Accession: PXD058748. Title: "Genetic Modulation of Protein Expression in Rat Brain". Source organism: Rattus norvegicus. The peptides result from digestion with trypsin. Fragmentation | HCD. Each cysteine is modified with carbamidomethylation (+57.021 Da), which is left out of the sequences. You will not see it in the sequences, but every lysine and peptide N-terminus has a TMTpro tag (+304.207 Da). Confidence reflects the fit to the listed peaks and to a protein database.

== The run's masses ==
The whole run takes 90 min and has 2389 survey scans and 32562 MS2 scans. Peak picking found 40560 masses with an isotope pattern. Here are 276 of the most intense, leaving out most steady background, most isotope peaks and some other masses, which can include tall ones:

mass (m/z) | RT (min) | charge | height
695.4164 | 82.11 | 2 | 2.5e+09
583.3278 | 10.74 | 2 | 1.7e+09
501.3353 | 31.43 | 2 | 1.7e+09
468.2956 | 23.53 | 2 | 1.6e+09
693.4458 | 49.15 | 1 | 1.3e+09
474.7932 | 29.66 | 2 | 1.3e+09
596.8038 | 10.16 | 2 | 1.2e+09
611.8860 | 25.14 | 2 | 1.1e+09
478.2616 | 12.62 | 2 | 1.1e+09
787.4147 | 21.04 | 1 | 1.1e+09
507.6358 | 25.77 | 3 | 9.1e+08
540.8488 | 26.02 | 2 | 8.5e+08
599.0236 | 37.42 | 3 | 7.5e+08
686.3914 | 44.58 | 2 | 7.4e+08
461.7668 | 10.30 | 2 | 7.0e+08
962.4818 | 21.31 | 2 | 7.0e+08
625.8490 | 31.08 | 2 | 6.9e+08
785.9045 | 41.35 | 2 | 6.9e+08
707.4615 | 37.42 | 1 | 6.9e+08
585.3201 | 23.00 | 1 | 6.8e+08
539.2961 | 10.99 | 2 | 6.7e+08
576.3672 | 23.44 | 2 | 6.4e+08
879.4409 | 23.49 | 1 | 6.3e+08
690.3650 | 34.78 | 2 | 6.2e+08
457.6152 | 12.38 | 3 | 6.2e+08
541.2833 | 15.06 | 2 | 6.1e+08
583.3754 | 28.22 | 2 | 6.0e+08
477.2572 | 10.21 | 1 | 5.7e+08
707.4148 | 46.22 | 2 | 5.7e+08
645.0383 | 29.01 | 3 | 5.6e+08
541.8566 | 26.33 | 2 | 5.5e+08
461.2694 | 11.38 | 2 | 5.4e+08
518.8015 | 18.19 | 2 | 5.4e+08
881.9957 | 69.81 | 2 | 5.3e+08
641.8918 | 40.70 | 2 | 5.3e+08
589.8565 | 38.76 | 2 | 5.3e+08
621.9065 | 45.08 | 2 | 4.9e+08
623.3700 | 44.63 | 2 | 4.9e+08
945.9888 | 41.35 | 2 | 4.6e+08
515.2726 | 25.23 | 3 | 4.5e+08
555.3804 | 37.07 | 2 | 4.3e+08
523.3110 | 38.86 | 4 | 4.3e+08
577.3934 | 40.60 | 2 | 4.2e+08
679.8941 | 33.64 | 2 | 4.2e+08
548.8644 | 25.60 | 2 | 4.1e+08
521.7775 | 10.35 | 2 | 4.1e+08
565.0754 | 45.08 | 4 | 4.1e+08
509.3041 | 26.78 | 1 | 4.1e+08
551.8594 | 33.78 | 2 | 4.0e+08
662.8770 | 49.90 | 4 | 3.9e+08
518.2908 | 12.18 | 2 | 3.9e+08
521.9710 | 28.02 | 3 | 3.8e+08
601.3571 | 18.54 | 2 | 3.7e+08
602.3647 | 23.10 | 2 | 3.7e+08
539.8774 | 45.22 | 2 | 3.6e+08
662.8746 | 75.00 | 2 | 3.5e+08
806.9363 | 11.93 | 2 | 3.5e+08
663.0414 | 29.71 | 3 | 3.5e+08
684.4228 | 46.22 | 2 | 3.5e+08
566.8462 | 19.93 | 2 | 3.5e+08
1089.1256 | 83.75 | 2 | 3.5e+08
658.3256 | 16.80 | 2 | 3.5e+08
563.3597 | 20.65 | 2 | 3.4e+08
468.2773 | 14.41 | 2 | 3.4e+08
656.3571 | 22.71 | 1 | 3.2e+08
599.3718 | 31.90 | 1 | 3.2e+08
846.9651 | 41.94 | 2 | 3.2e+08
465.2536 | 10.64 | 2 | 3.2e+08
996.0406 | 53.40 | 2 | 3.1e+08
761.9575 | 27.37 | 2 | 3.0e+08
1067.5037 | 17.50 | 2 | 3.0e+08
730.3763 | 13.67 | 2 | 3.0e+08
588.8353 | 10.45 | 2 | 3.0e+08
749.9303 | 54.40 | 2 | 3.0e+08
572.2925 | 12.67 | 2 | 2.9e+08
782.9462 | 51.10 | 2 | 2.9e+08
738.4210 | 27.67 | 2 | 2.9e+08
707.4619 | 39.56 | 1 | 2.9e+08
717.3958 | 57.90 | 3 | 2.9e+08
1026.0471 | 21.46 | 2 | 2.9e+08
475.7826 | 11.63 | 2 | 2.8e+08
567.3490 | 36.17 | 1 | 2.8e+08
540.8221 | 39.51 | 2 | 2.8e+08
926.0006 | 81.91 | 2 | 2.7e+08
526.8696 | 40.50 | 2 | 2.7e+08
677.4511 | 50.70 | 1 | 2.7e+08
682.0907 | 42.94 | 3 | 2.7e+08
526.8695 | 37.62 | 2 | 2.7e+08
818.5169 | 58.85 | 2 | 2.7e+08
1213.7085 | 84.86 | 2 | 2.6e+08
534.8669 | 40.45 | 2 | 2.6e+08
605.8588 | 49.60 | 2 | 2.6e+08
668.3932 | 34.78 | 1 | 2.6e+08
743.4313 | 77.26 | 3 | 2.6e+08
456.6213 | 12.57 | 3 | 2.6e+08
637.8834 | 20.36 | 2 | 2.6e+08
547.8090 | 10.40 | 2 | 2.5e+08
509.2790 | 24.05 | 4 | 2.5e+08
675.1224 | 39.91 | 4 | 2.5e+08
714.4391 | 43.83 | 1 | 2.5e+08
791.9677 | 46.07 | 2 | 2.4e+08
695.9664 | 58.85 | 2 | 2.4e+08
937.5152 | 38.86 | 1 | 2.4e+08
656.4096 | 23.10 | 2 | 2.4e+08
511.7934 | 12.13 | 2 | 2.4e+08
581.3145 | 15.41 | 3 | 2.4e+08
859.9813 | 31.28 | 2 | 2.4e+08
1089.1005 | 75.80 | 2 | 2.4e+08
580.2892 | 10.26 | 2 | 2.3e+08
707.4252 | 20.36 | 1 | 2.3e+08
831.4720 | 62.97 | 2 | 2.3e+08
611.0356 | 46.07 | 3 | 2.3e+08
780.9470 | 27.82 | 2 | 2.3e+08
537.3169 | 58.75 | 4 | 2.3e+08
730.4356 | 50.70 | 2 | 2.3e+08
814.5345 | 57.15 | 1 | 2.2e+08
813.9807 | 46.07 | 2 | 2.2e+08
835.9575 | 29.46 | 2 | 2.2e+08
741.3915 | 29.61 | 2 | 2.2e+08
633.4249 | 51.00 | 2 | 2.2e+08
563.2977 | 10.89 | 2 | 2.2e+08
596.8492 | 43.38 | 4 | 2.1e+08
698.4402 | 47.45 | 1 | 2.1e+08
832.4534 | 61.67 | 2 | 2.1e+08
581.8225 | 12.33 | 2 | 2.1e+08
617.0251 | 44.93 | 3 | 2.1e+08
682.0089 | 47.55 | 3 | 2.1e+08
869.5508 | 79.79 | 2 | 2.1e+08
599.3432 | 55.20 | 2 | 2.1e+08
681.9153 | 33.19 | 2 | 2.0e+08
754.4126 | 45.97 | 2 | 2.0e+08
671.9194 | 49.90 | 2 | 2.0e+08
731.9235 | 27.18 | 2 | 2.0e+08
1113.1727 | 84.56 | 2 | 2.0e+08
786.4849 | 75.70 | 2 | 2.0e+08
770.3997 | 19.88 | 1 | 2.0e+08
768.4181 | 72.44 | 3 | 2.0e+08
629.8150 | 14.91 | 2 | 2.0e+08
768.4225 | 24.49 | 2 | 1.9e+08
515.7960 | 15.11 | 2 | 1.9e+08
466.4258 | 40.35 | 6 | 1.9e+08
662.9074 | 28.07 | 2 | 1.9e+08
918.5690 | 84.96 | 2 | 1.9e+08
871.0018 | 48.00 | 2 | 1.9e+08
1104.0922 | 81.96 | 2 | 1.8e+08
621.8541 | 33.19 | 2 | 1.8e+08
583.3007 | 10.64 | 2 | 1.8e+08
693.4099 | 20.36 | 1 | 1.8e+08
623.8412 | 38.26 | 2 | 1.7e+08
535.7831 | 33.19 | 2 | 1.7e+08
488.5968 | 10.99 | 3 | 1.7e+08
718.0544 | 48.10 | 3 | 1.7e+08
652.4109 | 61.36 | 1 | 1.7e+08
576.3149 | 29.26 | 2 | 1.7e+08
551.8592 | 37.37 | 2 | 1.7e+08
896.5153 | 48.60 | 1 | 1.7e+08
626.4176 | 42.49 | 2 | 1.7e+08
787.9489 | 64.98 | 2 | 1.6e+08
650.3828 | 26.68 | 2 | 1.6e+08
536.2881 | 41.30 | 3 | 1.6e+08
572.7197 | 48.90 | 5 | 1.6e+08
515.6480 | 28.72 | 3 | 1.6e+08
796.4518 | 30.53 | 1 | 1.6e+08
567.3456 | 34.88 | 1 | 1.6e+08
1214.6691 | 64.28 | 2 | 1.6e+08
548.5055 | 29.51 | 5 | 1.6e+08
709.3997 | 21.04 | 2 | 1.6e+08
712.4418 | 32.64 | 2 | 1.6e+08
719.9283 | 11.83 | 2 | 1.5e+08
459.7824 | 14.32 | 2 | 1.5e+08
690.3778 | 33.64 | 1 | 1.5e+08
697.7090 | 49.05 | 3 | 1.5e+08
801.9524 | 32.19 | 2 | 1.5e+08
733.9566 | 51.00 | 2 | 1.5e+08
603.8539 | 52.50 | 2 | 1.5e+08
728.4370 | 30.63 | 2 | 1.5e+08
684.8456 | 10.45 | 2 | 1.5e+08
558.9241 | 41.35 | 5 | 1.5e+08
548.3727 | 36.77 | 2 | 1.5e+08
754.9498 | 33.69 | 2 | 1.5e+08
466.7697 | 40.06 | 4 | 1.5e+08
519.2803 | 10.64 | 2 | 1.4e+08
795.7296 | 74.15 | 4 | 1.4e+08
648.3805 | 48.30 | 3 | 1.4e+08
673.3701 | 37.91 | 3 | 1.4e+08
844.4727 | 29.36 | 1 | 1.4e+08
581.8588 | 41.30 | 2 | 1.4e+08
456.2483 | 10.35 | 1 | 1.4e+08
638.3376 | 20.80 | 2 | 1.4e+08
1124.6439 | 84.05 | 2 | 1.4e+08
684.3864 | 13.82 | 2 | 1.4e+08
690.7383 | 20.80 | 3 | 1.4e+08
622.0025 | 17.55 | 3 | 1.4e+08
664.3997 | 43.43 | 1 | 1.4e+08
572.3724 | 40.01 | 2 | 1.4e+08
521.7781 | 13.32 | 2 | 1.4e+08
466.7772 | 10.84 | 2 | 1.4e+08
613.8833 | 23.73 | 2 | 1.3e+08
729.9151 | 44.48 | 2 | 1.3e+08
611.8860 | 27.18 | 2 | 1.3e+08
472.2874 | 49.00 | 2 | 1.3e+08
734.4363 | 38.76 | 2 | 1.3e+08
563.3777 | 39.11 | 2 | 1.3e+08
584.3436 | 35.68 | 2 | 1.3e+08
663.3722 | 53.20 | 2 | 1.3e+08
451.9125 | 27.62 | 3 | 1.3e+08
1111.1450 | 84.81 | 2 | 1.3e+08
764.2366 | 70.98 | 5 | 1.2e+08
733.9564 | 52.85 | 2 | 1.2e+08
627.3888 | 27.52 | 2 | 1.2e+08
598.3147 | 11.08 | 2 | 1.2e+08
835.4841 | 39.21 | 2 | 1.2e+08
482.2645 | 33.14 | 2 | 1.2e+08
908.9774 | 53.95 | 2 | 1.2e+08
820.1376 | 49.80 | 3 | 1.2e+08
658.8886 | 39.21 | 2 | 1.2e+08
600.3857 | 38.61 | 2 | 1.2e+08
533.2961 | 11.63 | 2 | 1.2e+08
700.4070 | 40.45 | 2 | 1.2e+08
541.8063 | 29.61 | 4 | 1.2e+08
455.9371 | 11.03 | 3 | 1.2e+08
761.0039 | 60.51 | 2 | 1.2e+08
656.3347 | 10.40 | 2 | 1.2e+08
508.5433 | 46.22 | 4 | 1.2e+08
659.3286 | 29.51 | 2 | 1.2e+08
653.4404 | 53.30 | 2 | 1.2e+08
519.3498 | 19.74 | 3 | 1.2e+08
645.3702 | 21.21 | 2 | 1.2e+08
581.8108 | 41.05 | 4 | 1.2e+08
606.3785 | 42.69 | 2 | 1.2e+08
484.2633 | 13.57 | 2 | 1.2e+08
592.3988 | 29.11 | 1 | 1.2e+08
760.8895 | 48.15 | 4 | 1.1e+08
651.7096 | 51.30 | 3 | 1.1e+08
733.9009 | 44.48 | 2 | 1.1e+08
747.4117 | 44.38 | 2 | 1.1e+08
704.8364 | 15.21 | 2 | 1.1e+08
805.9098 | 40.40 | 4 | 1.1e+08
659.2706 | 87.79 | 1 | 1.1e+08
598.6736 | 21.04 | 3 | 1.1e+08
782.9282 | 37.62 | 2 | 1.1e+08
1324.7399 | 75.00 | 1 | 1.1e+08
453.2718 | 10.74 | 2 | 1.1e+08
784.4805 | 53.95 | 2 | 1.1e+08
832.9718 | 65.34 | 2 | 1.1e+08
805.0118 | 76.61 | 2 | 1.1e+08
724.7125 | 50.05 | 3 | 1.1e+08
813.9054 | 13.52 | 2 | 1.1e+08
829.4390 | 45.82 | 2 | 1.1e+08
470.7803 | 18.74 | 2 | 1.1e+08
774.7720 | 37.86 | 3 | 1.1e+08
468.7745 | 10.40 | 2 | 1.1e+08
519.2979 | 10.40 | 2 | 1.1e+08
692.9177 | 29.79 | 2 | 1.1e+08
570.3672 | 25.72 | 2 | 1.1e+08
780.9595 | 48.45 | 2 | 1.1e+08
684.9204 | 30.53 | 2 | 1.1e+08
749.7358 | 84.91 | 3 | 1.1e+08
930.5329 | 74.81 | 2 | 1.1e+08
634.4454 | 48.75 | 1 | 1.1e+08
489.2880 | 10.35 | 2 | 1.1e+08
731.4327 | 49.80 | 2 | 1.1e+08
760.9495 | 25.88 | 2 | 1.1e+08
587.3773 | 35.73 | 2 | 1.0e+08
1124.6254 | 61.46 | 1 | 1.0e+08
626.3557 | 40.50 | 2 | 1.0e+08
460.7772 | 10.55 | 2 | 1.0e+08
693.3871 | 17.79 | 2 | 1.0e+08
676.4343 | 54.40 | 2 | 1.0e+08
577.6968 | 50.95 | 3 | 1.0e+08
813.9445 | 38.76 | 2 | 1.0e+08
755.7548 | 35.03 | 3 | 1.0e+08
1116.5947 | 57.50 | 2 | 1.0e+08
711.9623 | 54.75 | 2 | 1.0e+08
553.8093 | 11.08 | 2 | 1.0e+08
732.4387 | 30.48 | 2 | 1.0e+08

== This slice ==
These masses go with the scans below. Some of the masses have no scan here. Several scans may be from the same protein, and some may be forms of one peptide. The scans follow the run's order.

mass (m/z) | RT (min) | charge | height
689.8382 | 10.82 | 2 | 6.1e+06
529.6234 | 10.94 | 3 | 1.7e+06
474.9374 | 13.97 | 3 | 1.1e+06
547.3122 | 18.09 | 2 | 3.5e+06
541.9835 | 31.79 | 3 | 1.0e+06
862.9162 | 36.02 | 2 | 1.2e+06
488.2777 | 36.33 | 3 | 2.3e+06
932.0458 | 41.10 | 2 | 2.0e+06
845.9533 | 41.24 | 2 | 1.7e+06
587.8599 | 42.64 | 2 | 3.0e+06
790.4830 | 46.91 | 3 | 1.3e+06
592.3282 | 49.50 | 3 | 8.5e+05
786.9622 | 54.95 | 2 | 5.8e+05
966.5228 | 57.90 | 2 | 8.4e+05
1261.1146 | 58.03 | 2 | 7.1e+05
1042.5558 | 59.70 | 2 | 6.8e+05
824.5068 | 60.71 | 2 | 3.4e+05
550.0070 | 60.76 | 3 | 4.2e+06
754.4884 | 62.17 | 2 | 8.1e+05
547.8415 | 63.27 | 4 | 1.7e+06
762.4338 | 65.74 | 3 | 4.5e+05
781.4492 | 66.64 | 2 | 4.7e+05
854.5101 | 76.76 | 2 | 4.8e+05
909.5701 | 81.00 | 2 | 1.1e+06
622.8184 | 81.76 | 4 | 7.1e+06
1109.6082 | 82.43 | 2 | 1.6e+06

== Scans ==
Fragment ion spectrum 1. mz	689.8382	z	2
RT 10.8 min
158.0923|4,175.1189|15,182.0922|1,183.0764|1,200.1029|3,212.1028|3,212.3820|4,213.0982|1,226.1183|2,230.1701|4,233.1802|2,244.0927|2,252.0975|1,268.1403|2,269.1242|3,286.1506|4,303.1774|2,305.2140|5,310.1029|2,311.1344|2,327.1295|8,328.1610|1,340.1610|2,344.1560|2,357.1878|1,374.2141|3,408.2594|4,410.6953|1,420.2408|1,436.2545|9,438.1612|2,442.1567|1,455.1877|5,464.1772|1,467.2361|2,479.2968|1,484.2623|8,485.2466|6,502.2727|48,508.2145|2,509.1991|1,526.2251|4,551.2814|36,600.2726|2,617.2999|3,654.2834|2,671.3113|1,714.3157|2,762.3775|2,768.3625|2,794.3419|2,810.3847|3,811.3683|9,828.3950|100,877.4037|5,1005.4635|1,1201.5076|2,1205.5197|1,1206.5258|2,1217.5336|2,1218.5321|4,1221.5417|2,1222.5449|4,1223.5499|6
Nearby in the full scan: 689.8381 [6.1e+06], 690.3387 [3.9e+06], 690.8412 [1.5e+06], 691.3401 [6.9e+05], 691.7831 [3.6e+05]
ID: MDPNDQAQR
ID confidence: 99%
Protein: a variant or close relative of Engulfment and cell motility 1 (Elmo1, G8CYZ7)
Marked peaks: y1-NH3 (158.0923); y1 (175.1189); internal QA (200.1029); internal PN (212.1028); internal DQ (244.0927); y2-NH3 (286.1506); y2 (303.1774); tag ion (305.2140); internal DPN (327.1295); internal QAQ (328.1610); y3-NH3 (357.1878); y3 (374.2141); a1 (408.2594); b1 (436.2545); internal DPND (442.1567); internal PNDQ (455.1877); y4-H2O (484.2623); y4-NH3 (485.2466); y4 (502.2727); internal PNDQA (526.2251); b2 (551.2814); y5-NH3 (600.2726); y5 (617.2999); internal PNDQAQ (654.2834); y6-NH3 (714.3157); b4 (762.3775); y7-H2O (810.3847); y7-NH3 (811.3683); y7 (828.3950); b5 (877.4037); b6 (1005.4635)

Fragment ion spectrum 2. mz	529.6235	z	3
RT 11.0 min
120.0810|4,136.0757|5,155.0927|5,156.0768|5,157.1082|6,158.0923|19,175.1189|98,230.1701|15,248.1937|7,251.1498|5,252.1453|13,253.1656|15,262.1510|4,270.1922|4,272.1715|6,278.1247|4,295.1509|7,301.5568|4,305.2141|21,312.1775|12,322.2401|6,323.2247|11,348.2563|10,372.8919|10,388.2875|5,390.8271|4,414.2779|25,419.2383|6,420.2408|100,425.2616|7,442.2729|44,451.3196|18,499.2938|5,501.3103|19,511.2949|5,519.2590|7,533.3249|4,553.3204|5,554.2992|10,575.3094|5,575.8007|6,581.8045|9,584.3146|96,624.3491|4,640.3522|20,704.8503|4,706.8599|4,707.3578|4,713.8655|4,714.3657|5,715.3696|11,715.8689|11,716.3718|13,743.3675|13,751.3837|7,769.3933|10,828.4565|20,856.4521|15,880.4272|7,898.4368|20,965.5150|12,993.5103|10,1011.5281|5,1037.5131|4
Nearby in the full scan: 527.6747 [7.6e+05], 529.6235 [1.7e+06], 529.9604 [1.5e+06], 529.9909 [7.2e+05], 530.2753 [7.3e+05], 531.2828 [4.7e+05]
ID: DLREESQLHR
ID confidence: 99%
Protein: IQ motif and Sec7 domain ArfGEF 2 (Iqsec2, A0A8I6GKX8)
Marked peaks: y1-H2O (157.1082); y1-NH3 (158.0923); y1 (175.1189); internal LH (251.1498); internal LR (270.1922); y2-NH3 (295.1509); tag ion (305.2141); y2 (312.1775); b1 (420.2408); y3 (425.2616); y8-NH3²⁺ (519.2590); b2 (533.3249); y4 (553.3204); y9-H2O²⁺ (575.3094); y9-NH3²⁺ (575.8007); b7²⁺ (581.8045); y9²⁺ (584.3146); y5 (640.3522); y6-H2O (751.3837); y6 (769.3933); y7-H2O (880.4272); y7 (898.4368); y8-NH3 (1037.5131)

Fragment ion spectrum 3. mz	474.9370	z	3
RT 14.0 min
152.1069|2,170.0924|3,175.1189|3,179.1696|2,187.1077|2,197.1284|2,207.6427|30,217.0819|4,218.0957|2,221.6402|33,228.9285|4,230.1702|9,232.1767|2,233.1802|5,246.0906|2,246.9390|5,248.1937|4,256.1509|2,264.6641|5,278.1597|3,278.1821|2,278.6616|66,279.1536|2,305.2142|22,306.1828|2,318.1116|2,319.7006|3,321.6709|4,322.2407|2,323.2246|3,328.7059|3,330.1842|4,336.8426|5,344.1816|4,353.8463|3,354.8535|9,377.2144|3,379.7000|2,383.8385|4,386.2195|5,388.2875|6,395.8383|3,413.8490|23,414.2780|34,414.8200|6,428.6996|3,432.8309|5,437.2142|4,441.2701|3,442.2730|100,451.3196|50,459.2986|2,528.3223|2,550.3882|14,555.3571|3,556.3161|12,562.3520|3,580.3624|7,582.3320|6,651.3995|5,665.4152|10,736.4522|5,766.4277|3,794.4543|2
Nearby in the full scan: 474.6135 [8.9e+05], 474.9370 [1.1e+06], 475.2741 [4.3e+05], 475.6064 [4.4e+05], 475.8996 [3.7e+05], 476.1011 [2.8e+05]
ID: HNMADVK
ID confidence: 98%
Protein: WD repeat and FYVE domain-containing protein 3 (Wdfy3, A0A8I6A7K7)
Marked peaks: internal NM-CO (218.0957); b1²⁺ (221.6402); internal NM (246.0906); b2²⁺ (278.6616); tag ion (305.2142); internal MAD (318.1116); b3²⁺ (344.1816); b4²⁺ (379.7000); a1 (414.2780); b5-NH3²⁺ (428.6996); b5²⁺ (437.2142); b1 (442.2730); y1 (451.3196); a2 (528.3223); y2 (550.3882); b2 (556.3161); y3 (665.4152); y4 (736.4522)

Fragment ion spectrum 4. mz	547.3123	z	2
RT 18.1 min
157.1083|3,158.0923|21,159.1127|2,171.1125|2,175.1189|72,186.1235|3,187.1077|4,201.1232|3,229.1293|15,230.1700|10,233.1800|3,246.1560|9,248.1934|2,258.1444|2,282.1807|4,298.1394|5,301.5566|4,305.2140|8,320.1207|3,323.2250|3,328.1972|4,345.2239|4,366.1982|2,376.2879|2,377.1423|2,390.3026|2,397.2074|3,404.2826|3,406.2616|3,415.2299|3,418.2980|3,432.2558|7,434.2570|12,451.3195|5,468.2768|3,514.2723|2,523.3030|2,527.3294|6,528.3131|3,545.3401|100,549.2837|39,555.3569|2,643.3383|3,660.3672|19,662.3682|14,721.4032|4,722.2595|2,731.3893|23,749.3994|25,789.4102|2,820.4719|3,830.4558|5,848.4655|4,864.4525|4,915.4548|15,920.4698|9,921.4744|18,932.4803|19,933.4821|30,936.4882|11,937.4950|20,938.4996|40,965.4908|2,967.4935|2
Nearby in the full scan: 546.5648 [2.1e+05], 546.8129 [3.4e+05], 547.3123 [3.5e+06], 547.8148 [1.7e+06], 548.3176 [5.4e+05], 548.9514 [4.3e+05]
ID: EDLSVAR
ID confidence: 99%
Protein: Exportin-6 (Xpo6, A6I931)
Marked peaks: y1-H2O (157.1083); y1-NH3 (158.0923); internal SV-CO (159.1127); internal VA (171.1125); y1 (175.1189); internal SV (187.1077); internal LS (201.1232); y2-NH3 (229.1293); y2 (246.1560); internal SVA (258.1444); tag ion (305.2140); y3-NH3 (328.1972); y3 (345.2239); a1 (406.2616); y4-NH3 (415.2299); y4 (432.2558); b1 (434.2570); y5-H2O (527.3294); y5-NH3 (528.3131); y5 (545.3401); b2 (549.2837); y6-NH3 (643.3383); y6 (660.3672); b3 (662.3682); a4 (721.4032); b4-H2O (731.3893); b4 (749.3994); a5 (820.4719); b5-H2O (830.4558); b5 (848.4655)

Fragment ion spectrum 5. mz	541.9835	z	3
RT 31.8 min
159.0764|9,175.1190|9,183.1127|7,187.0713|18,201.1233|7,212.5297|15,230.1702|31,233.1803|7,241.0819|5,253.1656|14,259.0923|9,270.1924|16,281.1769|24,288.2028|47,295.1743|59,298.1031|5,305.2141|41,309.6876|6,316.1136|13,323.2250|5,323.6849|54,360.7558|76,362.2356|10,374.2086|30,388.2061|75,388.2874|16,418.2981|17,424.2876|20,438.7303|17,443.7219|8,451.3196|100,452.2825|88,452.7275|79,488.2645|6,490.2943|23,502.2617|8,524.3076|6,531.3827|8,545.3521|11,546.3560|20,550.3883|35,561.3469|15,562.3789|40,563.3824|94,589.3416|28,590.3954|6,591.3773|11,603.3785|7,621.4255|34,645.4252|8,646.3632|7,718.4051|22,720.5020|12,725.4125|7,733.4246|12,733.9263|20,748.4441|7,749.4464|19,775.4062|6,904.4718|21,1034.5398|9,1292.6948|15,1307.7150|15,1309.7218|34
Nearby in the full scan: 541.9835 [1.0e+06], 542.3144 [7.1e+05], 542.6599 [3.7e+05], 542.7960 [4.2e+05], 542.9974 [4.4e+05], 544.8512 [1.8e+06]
ID: FHGEEVAVK
ID confidence: 99%
Protein: Mitogen-activated protein kinase kinase kinase 12 (Map3k12, Q63796)
Marked peaks: internal GE-CO (159.0764); internal GE (187.0713); internal EE-H2O (241.0819); internal EE (259.0923); b2²⁺ (295.1743); internal GEE-H2O (298.1031); tag ion (305.2141); internal GEE (316.1136); b3²⁺ (323.6849); b4²⁺ (388.2061); a1 (424.2876); b5-H2O²⁺ (443.7219); y1 (451.3196); b1 (452.2825); b5²⁺ (452.7275); b6²⁺ (502.2617); y2 (550.3883); a2 (561.3469); b2 (589.3416); y3 (621.4255); b3 (646.3632); b4 (775.4062)

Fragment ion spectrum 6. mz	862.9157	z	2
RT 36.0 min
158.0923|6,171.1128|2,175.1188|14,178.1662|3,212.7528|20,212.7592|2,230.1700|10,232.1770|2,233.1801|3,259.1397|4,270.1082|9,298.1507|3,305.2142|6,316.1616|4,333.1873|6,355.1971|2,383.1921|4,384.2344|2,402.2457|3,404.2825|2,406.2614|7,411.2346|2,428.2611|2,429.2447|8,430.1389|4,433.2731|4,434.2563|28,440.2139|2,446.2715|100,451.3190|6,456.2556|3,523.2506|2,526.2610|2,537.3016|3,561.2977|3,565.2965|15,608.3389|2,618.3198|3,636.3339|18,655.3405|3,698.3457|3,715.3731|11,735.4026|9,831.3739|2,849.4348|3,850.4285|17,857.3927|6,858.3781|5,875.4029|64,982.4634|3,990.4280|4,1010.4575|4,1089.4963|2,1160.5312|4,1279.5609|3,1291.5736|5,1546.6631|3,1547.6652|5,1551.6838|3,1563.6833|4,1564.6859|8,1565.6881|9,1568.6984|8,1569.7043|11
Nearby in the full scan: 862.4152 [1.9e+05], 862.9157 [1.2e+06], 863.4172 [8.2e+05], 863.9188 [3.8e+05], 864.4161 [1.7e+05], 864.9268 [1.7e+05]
ID: EMAVDCPGDLGTR
ID confidence: 99%
Protein: Protein PALS1 (Pals1, B4F7E7)
Marked peaks: y1-NH3 (158.0923); internal AV (171.1128); y1 (175.1188); y2-NH3 (259.1397); internal PGD (270.1082); tag ion (305.2142); y3-NH3 (316.1616); y3 (333.1873); internal PGDL (383.1921); a1 (406.2614); y4-H2O (428.2611); y4-NH3 (429.2447); internal DCPG (430.1389); b1 (434.2563); internal PGDLG (440.2139); y4 (446.2715); a2 (537.3016); y5 (561.2977); b2 (565.2965); a3 (608.3389); y6 (618.3198); b3 (636.3339); y7-NH3 (698.3457); y7 (715.3731); b4 (735.4026); b5 (850.4285); y8-H2O (857.3927); y8-NH3 (858.3781); y8 (875.4029); a6 (982.4634); y9 (990.4280); b6 (1010.4575); y10 (1089.4963); y11 (1160.5312); b9 (1279.5609); y12 (1291.5736)

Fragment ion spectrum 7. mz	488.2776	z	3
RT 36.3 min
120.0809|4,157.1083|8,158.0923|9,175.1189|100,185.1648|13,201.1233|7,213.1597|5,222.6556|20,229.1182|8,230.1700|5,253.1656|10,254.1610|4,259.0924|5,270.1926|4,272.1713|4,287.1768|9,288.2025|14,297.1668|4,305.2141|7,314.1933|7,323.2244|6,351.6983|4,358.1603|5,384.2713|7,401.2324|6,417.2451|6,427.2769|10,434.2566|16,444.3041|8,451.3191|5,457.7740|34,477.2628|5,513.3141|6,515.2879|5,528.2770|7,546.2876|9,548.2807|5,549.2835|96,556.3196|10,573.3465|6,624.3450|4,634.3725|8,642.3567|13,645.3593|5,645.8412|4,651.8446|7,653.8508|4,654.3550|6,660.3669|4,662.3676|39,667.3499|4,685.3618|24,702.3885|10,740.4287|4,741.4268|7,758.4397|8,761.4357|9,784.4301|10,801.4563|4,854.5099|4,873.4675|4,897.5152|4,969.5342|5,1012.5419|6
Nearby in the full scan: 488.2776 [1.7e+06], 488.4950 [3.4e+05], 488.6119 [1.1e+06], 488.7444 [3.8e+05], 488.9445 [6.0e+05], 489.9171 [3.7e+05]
ID: EDLVEEIRR
ID confidence: 99%
Protein: Histidine--tRNA ligase, cytoplasmic (Hars1, Q4QQV4)
Marked peaks: y1-H2O (157.1083); y1-NH3 (158.0923); y1 (175.1189); internal LV-CO (185.1648); internal DL-CO (201.1233); internal LV (213.1597); y3²⁺ (222.6556); internal DL (229.1182); internal EE (259.0924); internal IR (270.1926); y4²⁺ (287.1768); tag ion (305.2141); y2-NH3 (314.1933); y5²⁺ (351.6983); internal VEE (358.1603); y6²⁺ (401.2324); y3-NH3 (427.2769); b1 (434.2566); y3 (444.3041); y7²⁺ (457.7740); y8²⁺ (515.2879); internal EEIR (528.2770); b2 (549.2835); y4-NH3 (556.3196); y4 (573.3465); a3 (634.3725); b3 (662.3676); y5-NH3 (685.3618); y5 (702.3885); b4 (761.4357); y6-NH3 (784.4301); y6 (801.4563); y7-NH3 (897.5152); y8-NH3 (1012.5419)

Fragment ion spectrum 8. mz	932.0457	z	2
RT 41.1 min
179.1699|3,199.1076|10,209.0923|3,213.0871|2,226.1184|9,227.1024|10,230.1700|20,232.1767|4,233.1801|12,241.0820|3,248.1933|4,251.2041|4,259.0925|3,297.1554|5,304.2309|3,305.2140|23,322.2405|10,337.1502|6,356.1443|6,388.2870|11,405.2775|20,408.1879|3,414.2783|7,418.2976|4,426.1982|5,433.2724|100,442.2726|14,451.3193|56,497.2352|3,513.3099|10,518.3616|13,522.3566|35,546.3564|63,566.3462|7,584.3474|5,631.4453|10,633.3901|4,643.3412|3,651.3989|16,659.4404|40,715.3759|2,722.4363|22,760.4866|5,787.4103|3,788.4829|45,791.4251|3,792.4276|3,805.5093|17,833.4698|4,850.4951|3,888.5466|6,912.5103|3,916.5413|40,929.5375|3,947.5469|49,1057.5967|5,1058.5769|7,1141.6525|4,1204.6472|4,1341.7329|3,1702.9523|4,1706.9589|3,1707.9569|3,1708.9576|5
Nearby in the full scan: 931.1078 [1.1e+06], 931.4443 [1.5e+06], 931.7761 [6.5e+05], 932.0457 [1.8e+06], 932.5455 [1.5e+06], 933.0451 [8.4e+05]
ID: QLLEQPQAEAK
ID confidence: 99%
Protein: Dystrophin (Dmd, P11530)
Marked peaks: internal QP (226.1184); internal PQA (297.1554); tag ion (305.2140); a1 (405.2775); internal PQAE (426.1982); b1 (433.2724); y1 (451.3193); internal PQAEA (497.2352); a2 (518.3616); y2 (522.3566); b2 (546.3564); a3 (631.4453); y3-H2O (633.3901); y3 (651.3989); b3 (659.4404); y4 (722.4363); a4 (760.4866); b4 (788.4829); y5-NH3 (833.4698); y5 (850.4951); a5 (888.5466); b5 (916.5413); y6-H2O (929.5375); y6 (947.5469); y7-H2O (1057.5967); y7-NH3 (1058.5769); b7 (1141.6525); y8 (1204.6472); b9 (1341.7329)

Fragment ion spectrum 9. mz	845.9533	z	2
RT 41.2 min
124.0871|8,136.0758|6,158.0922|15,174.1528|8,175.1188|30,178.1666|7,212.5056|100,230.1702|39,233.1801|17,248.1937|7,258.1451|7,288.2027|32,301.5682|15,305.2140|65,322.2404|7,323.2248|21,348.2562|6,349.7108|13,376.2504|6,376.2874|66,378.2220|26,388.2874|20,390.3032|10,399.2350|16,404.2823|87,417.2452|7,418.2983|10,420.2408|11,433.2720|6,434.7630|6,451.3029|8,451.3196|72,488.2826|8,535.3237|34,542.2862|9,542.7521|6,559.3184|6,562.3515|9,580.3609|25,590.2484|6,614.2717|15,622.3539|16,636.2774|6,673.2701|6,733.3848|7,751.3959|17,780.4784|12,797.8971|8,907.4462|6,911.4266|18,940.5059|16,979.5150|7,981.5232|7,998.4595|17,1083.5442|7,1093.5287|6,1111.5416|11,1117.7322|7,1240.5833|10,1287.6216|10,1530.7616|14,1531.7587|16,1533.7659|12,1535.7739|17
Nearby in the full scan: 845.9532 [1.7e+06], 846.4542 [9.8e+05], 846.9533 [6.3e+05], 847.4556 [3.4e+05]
ID: VMSECSLEK
ID confidence: 99%
Protein: Voltage-dependent N-type calcium channel subunit alpha-1B (Cacna1b, Q02294)
Marked peaks: tag ion (305.2140); a1 (376.2874); b1 (404.2823); y1 (451.3196); b2 (535.3237); y2-H2O (562.3515); y2 (580.3609); b3 (622.3539); b4-H2O (733.3848); b4 (751.3959); y4 (780.4784); b5 (911.4266); y5 (940.5059); b6 (998.4595); a7 (1083.5442); b7-H2O (1093.5287); b7 (1111.5416); b8 (1240.5833); y8 (1287.6216)

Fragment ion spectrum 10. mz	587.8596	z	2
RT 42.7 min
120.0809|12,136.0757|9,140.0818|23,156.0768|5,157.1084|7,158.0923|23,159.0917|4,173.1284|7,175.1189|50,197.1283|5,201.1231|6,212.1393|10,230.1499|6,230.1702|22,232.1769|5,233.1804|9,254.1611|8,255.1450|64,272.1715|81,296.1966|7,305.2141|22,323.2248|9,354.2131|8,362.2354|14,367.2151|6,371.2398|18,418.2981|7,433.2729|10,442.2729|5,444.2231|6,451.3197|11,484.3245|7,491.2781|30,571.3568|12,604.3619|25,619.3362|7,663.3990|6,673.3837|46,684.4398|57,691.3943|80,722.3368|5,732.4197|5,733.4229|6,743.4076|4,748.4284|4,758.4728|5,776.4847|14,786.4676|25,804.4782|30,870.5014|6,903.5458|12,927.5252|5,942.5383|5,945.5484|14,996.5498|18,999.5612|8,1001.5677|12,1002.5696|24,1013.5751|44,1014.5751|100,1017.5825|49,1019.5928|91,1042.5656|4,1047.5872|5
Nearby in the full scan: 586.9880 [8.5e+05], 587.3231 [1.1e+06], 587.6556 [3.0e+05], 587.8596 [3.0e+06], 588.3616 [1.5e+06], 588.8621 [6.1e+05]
ID: GELSIVPR
ID confidence: 99%
Protein: Lysine--tRNA ligase (Kars1, Q5XIM7)
Marked peaks: y1-H2O (157.1084); y1-NH3 (158.0923); internal LS-CO (173.1284); y1 (175.1189); internal VP (197.1283); internal LS (201.1231); y2-H2O (254.1611); y2-NH3 (255.1450); y2 (272.1715); tag ion (305.2141); y3-NH3 (354.2131); b1 (362.2354); y3 (371.2398); y4 (484.3245); b2 (491.2781); y5 (571.3568); b3 (604.3619); a4 (663.3990); b4-H2O (673.3837); y6 (684.4398); b4 (691.3943); a5 (776.4847); b5-H2O (786.4676); b5 (804.4782); b6 (903.5458)

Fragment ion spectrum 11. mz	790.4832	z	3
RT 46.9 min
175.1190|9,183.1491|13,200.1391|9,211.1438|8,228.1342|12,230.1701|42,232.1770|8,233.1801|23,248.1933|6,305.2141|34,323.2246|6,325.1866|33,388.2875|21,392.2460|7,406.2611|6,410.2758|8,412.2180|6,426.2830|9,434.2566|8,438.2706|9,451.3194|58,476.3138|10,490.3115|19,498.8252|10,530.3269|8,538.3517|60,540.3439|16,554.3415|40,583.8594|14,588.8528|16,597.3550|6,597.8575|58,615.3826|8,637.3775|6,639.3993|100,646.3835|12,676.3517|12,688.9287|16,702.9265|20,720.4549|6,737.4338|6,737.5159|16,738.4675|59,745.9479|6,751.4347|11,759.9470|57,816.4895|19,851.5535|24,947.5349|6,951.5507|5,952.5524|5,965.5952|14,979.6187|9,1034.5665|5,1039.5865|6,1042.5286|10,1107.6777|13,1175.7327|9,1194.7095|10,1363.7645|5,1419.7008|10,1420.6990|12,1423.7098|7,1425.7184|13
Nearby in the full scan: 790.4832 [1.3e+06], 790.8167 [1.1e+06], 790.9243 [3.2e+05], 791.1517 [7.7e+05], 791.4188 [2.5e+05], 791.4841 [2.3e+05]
ID: KNQQSPINIVTSK
ID confidence: 99%
Protein: Carbonic anhydrase 4 (Ca4, P48284)
Marked peaks: internal PI-CO (183.1491); internal IN-CO (200.1391); internal PI (211.1438); internal IN (228.1342); tag ion (305.2141); internal PIN (325.1866); internal SPIN (412.2180); b2²⁺ (426.2830); internal PINI (438.2706); y1 (451.3194); b3²⁺ (490.3115); y2 (538.3517); b4²⁺ (554.3415); b5-H2O²⁺ (588.8528); b5²⁺ (597.8575); b6-H2O²⁺ (637.3775); y3 (639.3993); b6²⁺ (646.3835); b7²⁺ (702.9265); y4-H2O (720.4549); b1 (737.5159); y4 (738.4675); b8-NH3²⁺ (751.4347); b8²⁺ (759.9470); b9²⁺ (816.4895); b2 (851.5535); b12-NH3²⁺ (951.5507); y6 (965.5952); b3 (979.6187); b4 (1107.6777); y8 (1175.7327); b5 (1194.7095)

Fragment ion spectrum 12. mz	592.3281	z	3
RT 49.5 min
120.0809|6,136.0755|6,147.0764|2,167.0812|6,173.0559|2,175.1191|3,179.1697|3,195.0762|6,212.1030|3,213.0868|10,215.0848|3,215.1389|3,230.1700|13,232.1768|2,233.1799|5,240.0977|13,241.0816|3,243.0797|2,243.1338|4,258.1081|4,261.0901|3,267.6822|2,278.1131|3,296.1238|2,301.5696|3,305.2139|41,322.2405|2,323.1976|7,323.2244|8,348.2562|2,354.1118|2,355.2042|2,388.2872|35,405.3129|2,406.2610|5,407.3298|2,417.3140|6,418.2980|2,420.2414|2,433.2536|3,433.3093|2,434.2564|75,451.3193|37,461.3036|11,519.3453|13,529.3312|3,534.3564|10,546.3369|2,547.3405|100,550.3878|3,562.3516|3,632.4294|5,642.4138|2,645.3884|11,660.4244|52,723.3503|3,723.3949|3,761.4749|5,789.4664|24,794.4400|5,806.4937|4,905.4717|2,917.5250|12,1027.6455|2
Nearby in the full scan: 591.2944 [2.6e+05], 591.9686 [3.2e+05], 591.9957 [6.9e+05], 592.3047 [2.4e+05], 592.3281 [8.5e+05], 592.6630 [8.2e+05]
ID: EIIEQM(ox)EMK
ID confidence: 65%
Other contenders: EIIEQMEM(ox)K, probability 25%; something unlisted, probability 10%
Too few site-determining ions to place the modification firmly.
Protein: Exocyst complex component 5 (Exoc5, P97878)
Marked peaks for the first candidate: internal IE-CO (215.1389); internal EQ-H2O (240.0977); internal EM-H2O (243.0797); internal IE (243.1338); internal EQ (258.1081); internal EM (261.0901); tag ion (305.2139); a1 (406.2610); y1-H2O (433.3093); b1 (434.2564); y1 (451.3193); a2 (519.3453); b2-H2O (529.3312); b2 (547.3405); a3 (632.4294); b3-H2O (642.4138); b3 (660.4244); a4 (761.4749); b4 (789.4664); y4-CH4SO (794.4400); b5 (917.5250)

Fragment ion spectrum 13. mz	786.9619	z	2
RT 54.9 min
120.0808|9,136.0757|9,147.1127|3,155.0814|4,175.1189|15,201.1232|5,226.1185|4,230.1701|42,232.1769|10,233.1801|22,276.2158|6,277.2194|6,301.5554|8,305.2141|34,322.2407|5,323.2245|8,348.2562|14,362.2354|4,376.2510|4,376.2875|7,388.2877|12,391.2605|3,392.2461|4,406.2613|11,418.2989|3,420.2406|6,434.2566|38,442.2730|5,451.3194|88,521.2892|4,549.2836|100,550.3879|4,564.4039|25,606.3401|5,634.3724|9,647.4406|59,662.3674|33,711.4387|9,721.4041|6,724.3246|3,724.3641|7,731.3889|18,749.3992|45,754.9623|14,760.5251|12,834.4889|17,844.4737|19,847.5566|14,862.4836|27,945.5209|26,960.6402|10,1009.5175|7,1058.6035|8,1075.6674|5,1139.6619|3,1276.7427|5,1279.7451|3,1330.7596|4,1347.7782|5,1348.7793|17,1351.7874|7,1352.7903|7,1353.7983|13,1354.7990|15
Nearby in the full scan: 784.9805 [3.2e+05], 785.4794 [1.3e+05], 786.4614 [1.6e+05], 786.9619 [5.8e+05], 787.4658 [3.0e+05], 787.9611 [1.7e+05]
ID: EDISIM(ox)IK
ID confidence: 99%
Protein: Phosphatidylinositol 4-kinase alpha (Pi4ka, O08662)
Marked peaks: internal IS (201.1232); tag ion (305.2141); a1 (406.2613); b1 (434.2566); y1 (451.3194); a2 (521.2892); b2 (549.2836); y2 (564.4039); a3 (634.3724); y3-CH4SO (647.4406); b3 (662.3674); y3 (711.4387); a4 (721.4041); b4-H2O (731.3889); b4 (749.3992); precursor-CH4SO²⁺ (754.9623); y4-CH4SO (760.5251); a5 (834.4889); b5-H2O (844.4737); y5-CH4SO (847.5566); b5 (862.4836); b6-CH4SO (945.5209); y6-CH4SO (960.6402); b6 (1009.5175); b7-CH4SO (1058.6035); y7-CH4SO (1075.6674); y7 (1139.6619)

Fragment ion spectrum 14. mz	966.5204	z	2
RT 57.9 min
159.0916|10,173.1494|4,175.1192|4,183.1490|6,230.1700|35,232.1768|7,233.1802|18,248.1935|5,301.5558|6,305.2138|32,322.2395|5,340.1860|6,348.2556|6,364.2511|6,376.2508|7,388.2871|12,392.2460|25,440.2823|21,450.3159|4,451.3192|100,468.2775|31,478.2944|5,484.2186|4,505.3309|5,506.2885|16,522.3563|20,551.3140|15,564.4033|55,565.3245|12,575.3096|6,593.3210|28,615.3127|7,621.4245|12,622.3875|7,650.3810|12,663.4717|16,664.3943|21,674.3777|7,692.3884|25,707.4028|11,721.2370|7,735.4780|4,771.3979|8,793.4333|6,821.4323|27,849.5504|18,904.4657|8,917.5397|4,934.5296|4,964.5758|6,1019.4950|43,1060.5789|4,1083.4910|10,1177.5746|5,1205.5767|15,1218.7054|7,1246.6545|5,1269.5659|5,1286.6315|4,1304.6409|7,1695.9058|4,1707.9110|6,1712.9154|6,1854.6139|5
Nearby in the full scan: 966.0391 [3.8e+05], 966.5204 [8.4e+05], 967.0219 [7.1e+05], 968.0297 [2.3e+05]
ID: SNSVEM(ox)DWVLK
ID confidence: 99%
Protein: Heterogeneous nuclear ribonucleoprotein H2 (Hnrnph2, Q6AY09)
Marked peaks: W immonium (159.0916); tag ion (305.2138); a1 (364.2511); b1 (392.2460); y1 (451.3192); a2 (478.2944); b2 (506.2885); y2 (564.4033); a3 (565.3245); b3-H2O (575.3096); b3 (593.3210); y3 (663.4717); a4 (664.3943); b4-H2O (674.3777); b4 (692.3884); a5 (793.4333); b5 (821.4323); y4 (849.5504); b6-CH4SO (904.4657); y5 (964.5758); b7-CH4SO (1019.4950); b7 (1083.4910); b8-CH4SO (1205.5767); b8 (1269.5659); b9-CH4SO (1304.6409)

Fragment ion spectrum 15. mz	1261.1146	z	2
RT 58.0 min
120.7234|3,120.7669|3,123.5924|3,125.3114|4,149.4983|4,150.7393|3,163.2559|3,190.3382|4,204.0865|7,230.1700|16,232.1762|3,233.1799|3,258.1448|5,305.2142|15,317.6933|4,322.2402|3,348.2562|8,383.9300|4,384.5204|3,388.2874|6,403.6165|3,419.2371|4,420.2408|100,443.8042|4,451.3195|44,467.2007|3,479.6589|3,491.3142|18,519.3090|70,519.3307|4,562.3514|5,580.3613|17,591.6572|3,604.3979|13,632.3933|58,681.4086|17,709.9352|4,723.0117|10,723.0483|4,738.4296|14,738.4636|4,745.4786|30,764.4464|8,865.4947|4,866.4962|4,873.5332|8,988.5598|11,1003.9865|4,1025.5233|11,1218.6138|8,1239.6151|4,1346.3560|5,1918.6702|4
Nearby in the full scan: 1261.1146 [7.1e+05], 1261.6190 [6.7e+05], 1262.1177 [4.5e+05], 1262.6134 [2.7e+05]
ID: DVILQDDDVDCTM(ox)TEK
ID confidence: 99%
Protein: Protein kinase C epsilon type (Prkce, P09216)
Marked peaks: tag ion (305.2142); b1 (420.2408); y1 (451.3195); a2 (491.3142); b2 (519.3090); y2-H2O (562.3514); y2 (580.3613); a3 (604.3979); b3 (632.3933); y3 (681.4086); b4 (745.4786); y4-CH4SO (764.4464); y5-CH4SO (865.4947); y5-CH4SO M+1 (866.4962); b5 (873.5332); b6 (988.5598); y6-CH4SO (1025.5233); b8 (1218.6138); y8-CH4SO (1239.6151)

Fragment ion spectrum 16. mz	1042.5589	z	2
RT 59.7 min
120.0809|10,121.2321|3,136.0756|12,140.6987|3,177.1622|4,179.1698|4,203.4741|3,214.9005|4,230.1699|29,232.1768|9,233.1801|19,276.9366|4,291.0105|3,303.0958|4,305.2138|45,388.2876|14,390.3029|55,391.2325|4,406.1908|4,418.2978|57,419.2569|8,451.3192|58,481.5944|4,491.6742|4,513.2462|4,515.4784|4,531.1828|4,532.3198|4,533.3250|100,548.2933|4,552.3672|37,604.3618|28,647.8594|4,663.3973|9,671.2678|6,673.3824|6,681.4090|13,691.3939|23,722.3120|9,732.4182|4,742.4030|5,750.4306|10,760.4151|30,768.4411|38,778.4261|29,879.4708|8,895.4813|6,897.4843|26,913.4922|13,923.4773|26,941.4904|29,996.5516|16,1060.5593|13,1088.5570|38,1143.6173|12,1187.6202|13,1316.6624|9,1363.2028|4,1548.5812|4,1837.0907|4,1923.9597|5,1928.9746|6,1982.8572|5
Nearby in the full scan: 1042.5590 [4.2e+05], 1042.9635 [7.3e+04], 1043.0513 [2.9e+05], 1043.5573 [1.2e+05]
ID: IDASSYFVESETK
ID confidence: 99%
Protein: HECT-type E3 ubiquitin transferase (Hecw1, A6K9C4)
Marked peaks: F immonium (120.0809); Y immonium (136.0756); tag ion (305.2138); a1 (390.3029); b1 (418.2978); y1 (451.3192); b2 (533.3250); y2 (552.3672); b3 (604.3618); y3-H2O (663.3973); b4-H2O (673.3824); y3 (681.4090); b4 (691.3939); y4-H2O (750.4306); b5-H2O (760.4151); y4 (768.4411); b5 (778.4261); y5-H2O (879.4708); y5 (897.4843); a6 (913.4922); b6-H2O (923.4773); b6 (941.4904); y6 (996.5516); a7 (1060.5593); b7 (1088.5570); y7 (1143.6173); b8 (1187.6202); b9 (1316.6624)

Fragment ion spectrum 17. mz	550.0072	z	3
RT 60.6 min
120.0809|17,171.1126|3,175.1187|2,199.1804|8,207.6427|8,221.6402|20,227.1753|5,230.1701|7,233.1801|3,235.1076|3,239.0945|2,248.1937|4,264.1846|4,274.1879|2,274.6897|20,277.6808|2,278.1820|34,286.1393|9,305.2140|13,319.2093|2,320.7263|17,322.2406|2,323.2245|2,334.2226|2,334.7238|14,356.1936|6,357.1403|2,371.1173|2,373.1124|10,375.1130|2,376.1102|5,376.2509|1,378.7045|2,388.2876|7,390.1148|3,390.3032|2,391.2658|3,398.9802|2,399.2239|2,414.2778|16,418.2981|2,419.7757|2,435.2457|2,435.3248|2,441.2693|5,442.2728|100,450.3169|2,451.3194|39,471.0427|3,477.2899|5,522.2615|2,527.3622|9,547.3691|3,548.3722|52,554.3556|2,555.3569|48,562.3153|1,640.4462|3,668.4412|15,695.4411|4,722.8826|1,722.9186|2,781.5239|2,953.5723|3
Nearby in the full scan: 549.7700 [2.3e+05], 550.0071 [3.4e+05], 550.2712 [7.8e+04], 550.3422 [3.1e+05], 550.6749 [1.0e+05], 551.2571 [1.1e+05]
ID: HLLLGDFPK
ID confidence: 99%
Protein: Lysocardiolipin acyltransferase 1 (Lclat1, A0ABK0LNG8)
Marked peaks: F immonium (120.0809); internal LG (171.1126); internal LL-CO (199.1804); b1²⁺ (221.6402); internal LL (227.1753); y2²⁺ (274.6897); b2²⁺ (278.1820); internal LGD (286.1393); tag ion (305.2140); b3²⁺ (334.7238); b4²⁺ (391.2658); internal LLGD (399.2239); a1 (414.2778); b5²⁺ (419.7757); b1 (442.2728); y1 (451.3194); b6²⁺ (477.2899); a2 (527.3622); y2 (548.3722); b2 (555.3569); a3 (640.4462); b3 (668.4412); y3 (695.4411); b4 (781.5239); b6 (953.5723)

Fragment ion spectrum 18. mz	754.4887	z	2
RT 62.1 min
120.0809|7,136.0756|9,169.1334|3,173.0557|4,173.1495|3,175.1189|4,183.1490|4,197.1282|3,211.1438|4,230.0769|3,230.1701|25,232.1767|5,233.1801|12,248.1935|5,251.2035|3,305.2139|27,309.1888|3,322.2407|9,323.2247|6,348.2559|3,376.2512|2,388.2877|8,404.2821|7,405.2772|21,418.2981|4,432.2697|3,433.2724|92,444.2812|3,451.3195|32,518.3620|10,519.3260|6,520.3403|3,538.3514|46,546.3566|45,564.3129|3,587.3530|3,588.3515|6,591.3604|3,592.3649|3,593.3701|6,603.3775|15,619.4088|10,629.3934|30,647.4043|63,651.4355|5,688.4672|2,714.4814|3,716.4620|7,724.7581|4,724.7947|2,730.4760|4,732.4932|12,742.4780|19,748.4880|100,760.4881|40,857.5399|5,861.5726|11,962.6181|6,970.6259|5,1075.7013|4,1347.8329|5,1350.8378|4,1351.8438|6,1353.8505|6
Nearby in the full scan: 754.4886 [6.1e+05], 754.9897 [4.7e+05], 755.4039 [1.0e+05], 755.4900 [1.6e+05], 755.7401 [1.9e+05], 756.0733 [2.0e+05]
ID: QLTLPISK
ID confidence: 99%
Protein: Protein RFT1 homolog (Rft1, D4A6W4)
Marked peaks: internal LP-CO (183.1490); internal LP (211.1438); tag ion (305.2139); a1 (405.2772); b1 (433.2724); y1 (451.3195); a2 (518.3620); y2-H2O (520.3403); y2 (538.3514); b2 (546.3566); a3 (619.4088); b3-H2O (629.3934); b3 (647.4043); y3 (651.4355); y4-H2O (730.4760); a4 (732.4932); b4-H2O (742.4780); y4 (748.4880); b4 (760.4881); b5 (857.5399); y5 (861.5726); y6 (962.6181); b6 (970.6259); y7 (1075.7013)

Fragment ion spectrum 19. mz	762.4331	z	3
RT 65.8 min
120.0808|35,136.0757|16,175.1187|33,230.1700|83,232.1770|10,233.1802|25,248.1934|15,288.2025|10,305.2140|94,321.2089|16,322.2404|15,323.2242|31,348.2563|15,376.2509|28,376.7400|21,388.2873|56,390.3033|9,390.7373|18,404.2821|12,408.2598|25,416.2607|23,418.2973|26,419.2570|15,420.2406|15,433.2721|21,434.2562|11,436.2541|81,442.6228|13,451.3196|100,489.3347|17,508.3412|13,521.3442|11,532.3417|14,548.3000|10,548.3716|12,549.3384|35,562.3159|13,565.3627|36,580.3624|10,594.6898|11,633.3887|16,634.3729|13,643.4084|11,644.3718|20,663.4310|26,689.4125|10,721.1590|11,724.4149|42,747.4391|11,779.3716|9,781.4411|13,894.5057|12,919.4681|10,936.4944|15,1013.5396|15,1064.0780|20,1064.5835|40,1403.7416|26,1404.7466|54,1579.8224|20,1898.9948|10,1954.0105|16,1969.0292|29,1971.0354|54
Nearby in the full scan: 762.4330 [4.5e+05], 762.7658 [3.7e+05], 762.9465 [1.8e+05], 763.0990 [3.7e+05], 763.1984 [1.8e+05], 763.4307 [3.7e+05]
ID: MLPTFVRSIPDGSEK
ID confidence: 99%
Protein: Hexokinase-1 (Hk1, P05708)
Marked peaks: F immonium (120.0808); tag ion (305.2140); a1 (408.2598); b1 (436.2541); y1 (451.3196); a2 (521.3442); b2 (549.3384); y2 (580.3624); y4 (724.4149); b4 (747.4391); b11²⁺ (781.4411); b5 (894.5057); y6-NH3 (919.4681); y6 (936.4944)

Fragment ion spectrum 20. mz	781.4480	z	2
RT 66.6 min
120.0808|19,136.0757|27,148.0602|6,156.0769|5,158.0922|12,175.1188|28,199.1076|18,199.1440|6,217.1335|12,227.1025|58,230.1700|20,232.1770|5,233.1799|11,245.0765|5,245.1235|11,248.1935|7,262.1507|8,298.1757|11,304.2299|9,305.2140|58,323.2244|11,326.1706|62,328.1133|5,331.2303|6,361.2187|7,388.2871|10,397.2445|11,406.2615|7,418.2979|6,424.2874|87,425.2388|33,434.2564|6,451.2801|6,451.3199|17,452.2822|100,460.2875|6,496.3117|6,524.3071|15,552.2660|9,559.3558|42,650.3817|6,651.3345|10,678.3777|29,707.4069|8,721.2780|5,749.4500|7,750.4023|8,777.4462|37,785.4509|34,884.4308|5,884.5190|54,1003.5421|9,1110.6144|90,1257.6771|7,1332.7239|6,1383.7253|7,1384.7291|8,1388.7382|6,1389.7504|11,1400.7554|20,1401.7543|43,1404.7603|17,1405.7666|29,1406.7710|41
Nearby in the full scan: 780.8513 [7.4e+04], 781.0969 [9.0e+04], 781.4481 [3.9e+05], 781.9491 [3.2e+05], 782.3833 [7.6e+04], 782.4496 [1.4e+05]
ID: FPEVPEVVVSR
ID confidence: 99%
Protein: TGF-beta-activated kinase 1 and MAP3K7-binding protein 2 (Tab2, Q5U303)
Marked peaks: F immonium (120.0808); y1-NH3 (158.0922); y1 (175.1188); internal PE-CO (199.1076); internal VV (199.1440); internal PE (227.1025); y2-NH3 (245.1235); y2 (262.1507); tag ion (305.2140); internal PEV (326.1706); y3 (361.2187); a1 (424.2874); internal VPEV (425.2388); b1 (452.2822); y4 (460.2875); internal PEVVV (524.3071); internal PEVPE (552.2660); y5 (559.3558); a3 (650.3817); internal PEVPEV (651.3345); b3 (678.3777); a4 (749.4500); b4 (777.4462); y7 (785.4509); y8 (884.5190); b6 (1003.5421); y10 (1110.6144)

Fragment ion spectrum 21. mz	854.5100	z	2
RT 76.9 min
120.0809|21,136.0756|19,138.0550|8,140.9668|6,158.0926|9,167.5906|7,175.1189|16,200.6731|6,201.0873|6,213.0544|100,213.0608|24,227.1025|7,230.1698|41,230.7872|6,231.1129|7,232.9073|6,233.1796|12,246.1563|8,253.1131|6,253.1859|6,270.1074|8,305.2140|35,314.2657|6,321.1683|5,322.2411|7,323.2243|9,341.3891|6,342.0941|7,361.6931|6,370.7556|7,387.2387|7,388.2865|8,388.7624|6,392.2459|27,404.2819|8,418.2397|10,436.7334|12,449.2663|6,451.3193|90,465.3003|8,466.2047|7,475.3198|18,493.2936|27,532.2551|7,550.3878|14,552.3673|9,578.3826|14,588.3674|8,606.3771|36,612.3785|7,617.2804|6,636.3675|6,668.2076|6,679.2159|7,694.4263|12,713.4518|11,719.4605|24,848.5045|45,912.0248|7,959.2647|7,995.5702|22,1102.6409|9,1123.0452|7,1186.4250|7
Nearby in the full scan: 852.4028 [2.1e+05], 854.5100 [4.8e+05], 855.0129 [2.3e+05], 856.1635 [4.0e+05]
ID: STLLEFYVK
ID confidence: 99%
Protein: Stalled ribosome sensor GCN1 (Gcn1, F1LRI5)
Marked peaks: F immonium (120.0809); Y immonium (136.0756); tag ion (305.2140); b1 (392.2459); y1 (451.3193); a2 (465.3003); b2 (493.2936); y2 (550.3878); a3 (578.3826); b3-H2O (588.3674); b3 (606.3771); y3 (713.4518); b4 (719.4605); b5 (848.5045); b6 (995.5702); y6 (1102.6409)

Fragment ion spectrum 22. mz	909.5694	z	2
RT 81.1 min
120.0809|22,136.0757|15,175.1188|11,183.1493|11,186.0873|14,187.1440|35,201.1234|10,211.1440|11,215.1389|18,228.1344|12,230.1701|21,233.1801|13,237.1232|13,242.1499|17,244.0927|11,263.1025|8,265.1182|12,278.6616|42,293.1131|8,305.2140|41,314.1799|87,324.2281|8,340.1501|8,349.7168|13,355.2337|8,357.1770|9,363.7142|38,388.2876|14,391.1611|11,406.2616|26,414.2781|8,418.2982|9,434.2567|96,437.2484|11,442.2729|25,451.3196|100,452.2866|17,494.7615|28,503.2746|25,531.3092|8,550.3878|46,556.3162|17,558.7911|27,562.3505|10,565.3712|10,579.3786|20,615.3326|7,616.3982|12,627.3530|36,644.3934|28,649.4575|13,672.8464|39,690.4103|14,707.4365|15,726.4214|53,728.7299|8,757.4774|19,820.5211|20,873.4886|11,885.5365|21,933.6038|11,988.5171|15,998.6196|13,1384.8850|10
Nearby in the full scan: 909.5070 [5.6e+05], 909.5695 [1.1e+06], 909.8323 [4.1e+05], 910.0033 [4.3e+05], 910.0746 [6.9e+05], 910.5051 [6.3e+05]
ID: EPILQILQQK
ID confidence: 99%
Protein: Phosphatidylinositol 4-kinase alpha (Pi4ka, O08662)
Marked peaks: tag ion (305.2140); internal PIL (324.2281); internal ILQ (355.2337); a1 (406.2616); b1 (434.2567); y1 (451.3196); internal PILQ (452.2866); b2 (531.3092); y2-NH3 (562.3505); internal PILQI (565.3712); y2 (579.3786); a3 (616.3982); b3 (644.3934); y3-NH3 (690.4103); y3 (707.4365); b4 (757.4774); y4 (820.5211); b5 (885.5365); y5 (933.6038); b6 (998.6196); y9 (1384.8850)

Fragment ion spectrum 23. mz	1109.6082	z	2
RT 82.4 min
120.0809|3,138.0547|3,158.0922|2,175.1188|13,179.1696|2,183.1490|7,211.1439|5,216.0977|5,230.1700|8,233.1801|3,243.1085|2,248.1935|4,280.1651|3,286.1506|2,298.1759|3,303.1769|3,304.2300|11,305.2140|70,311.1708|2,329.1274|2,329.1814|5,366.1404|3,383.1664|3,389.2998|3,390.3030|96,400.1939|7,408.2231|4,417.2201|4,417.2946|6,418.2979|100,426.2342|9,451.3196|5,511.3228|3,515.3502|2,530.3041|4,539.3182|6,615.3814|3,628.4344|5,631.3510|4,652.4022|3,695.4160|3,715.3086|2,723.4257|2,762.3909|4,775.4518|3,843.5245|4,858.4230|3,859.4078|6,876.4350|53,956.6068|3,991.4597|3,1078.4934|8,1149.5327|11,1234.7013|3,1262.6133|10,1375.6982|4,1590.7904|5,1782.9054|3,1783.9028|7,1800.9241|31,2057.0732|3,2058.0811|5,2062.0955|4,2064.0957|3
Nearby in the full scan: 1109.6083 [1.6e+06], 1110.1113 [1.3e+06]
ID: IPLSQLLASDNMTINQR
ID confidence: 99%
Protein: Extended synaptotagmin 2 (Esyt2, A0ABK0L8J3)
Marked peaks: y1-NH3 (158.0922); y1 (175.1188); internal PL-CO (183.1490); internal PL (211.1439); internal SQ (216.0977); internal NQ (243.1085); internal PLS-H2O (280.1651); y2-NH3 (286.1506); internal PLS (298.1759); y2 (303.1769); tag ion (305.2140); internal LSQ-H2O (311.1708); internal LSQ (329.1814); a1 (390.3030); y3-NH3 (400.1939); y3 (417.2201); b1 (418.2979); internal PLSQ (426.2342); b2 (515.3502); y4 (530.3041); internal PLSQL (539.3182); b3 (628.4344); y5 (631.3510); internal PLSQLL (652.4022); y6 (762.3909); b5 (843.5245); y7-H2O (858.4230); y7-NH3 (859.4078); y7 (876.4350); b6 (956.6068); y8 (991.4597); y9 (1078.4934); y10 (1149.5327); y11 (1262.6133); y12 (1375.6982); y14 (1590.7904); y16-H2O (1782.9054); y16-NH3 (1783.9028); y16 (1800.9241)

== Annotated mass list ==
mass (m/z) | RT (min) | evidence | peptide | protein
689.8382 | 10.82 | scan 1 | MDPNDQAQR | a variant or close relative of Elmo1
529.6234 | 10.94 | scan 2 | DLREESQLHR | Iqsec2
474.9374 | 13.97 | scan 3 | HNMADVK | Wdfy3
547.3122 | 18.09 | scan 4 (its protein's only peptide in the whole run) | EDLSVAR | Xpo6 (rests on one peptide)
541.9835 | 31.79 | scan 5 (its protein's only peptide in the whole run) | FHGEEVAVK | Map3k12 (rests on one peptide)
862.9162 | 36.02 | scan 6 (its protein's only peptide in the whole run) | EMAVDCPGDLGTR | Pals1 (rests on one peptide)
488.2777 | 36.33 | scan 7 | EDLVEEIRR | Hars1
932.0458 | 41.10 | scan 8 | QLLEQPQAEAK | Dmd
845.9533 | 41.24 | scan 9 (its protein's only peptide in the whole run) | VMSECSLEK | Cacna1b (rests on one peptide)
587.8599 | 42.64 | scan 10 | GELSIVPR | Kars1
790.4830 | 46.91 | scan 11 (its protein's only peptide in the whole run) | KNQQSPINIVTSK | Ca4 (rests on one peptide)
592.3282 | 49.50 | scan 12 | EIIEQM(ox)EMK (site uncertain) | Exoc5
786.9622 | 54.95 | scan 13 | EDISIM(ox)IK | Pi4ka
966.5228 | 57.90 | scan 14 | SNSVEM(ox)DWVLK | Hnrnph2
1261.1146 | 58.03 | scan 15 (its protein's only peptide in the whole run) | DVILQDDDVDCTM(ox)TEK | Prkce (rests on one peptide)
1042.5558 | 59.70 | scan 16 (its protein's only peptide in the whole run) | IDASSYFVESETK | Hecw1 (rests on one peptide)
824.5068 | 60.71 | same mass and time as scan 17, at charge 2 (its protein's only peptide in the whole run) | HLLLGDFPK | Lclat1 (rests on one peptide)
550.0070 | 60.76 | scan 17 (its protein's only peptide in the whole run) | HLLLGDFPK | Lclat1 (rests on one peptide)
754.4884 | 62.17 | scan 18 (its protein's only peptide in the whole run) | QLTLPISK | Rft1 (rests on one peptide)
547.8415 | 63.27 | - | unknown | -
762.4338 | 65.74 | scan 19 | MLPTFVRSIPDGSEK | Hk1
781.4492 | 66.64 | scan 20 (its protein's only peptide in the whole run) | FPEVPEVVVSR | Tab2 (rests on one peptide)
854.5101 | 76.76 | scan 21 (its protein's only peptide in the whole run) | STLLEFYVK | Gcn1 (rests on one peptide)
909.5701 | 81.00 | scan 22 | EPILQILQQK | Pi4ka
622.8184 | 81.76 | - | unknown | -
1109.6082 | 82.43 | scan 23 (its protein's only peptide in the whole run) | IPLSQLLASDNMTINQR | Esyt2 (rests on one peptide)

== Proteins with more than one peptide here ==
- Scans 13 and 22: 2 peptides of Phosphatidylinositol 4-kinase alpha (Pi4ka, O08662). These scans cover residues 629-638 and 1396-1403 of its 2096 residues.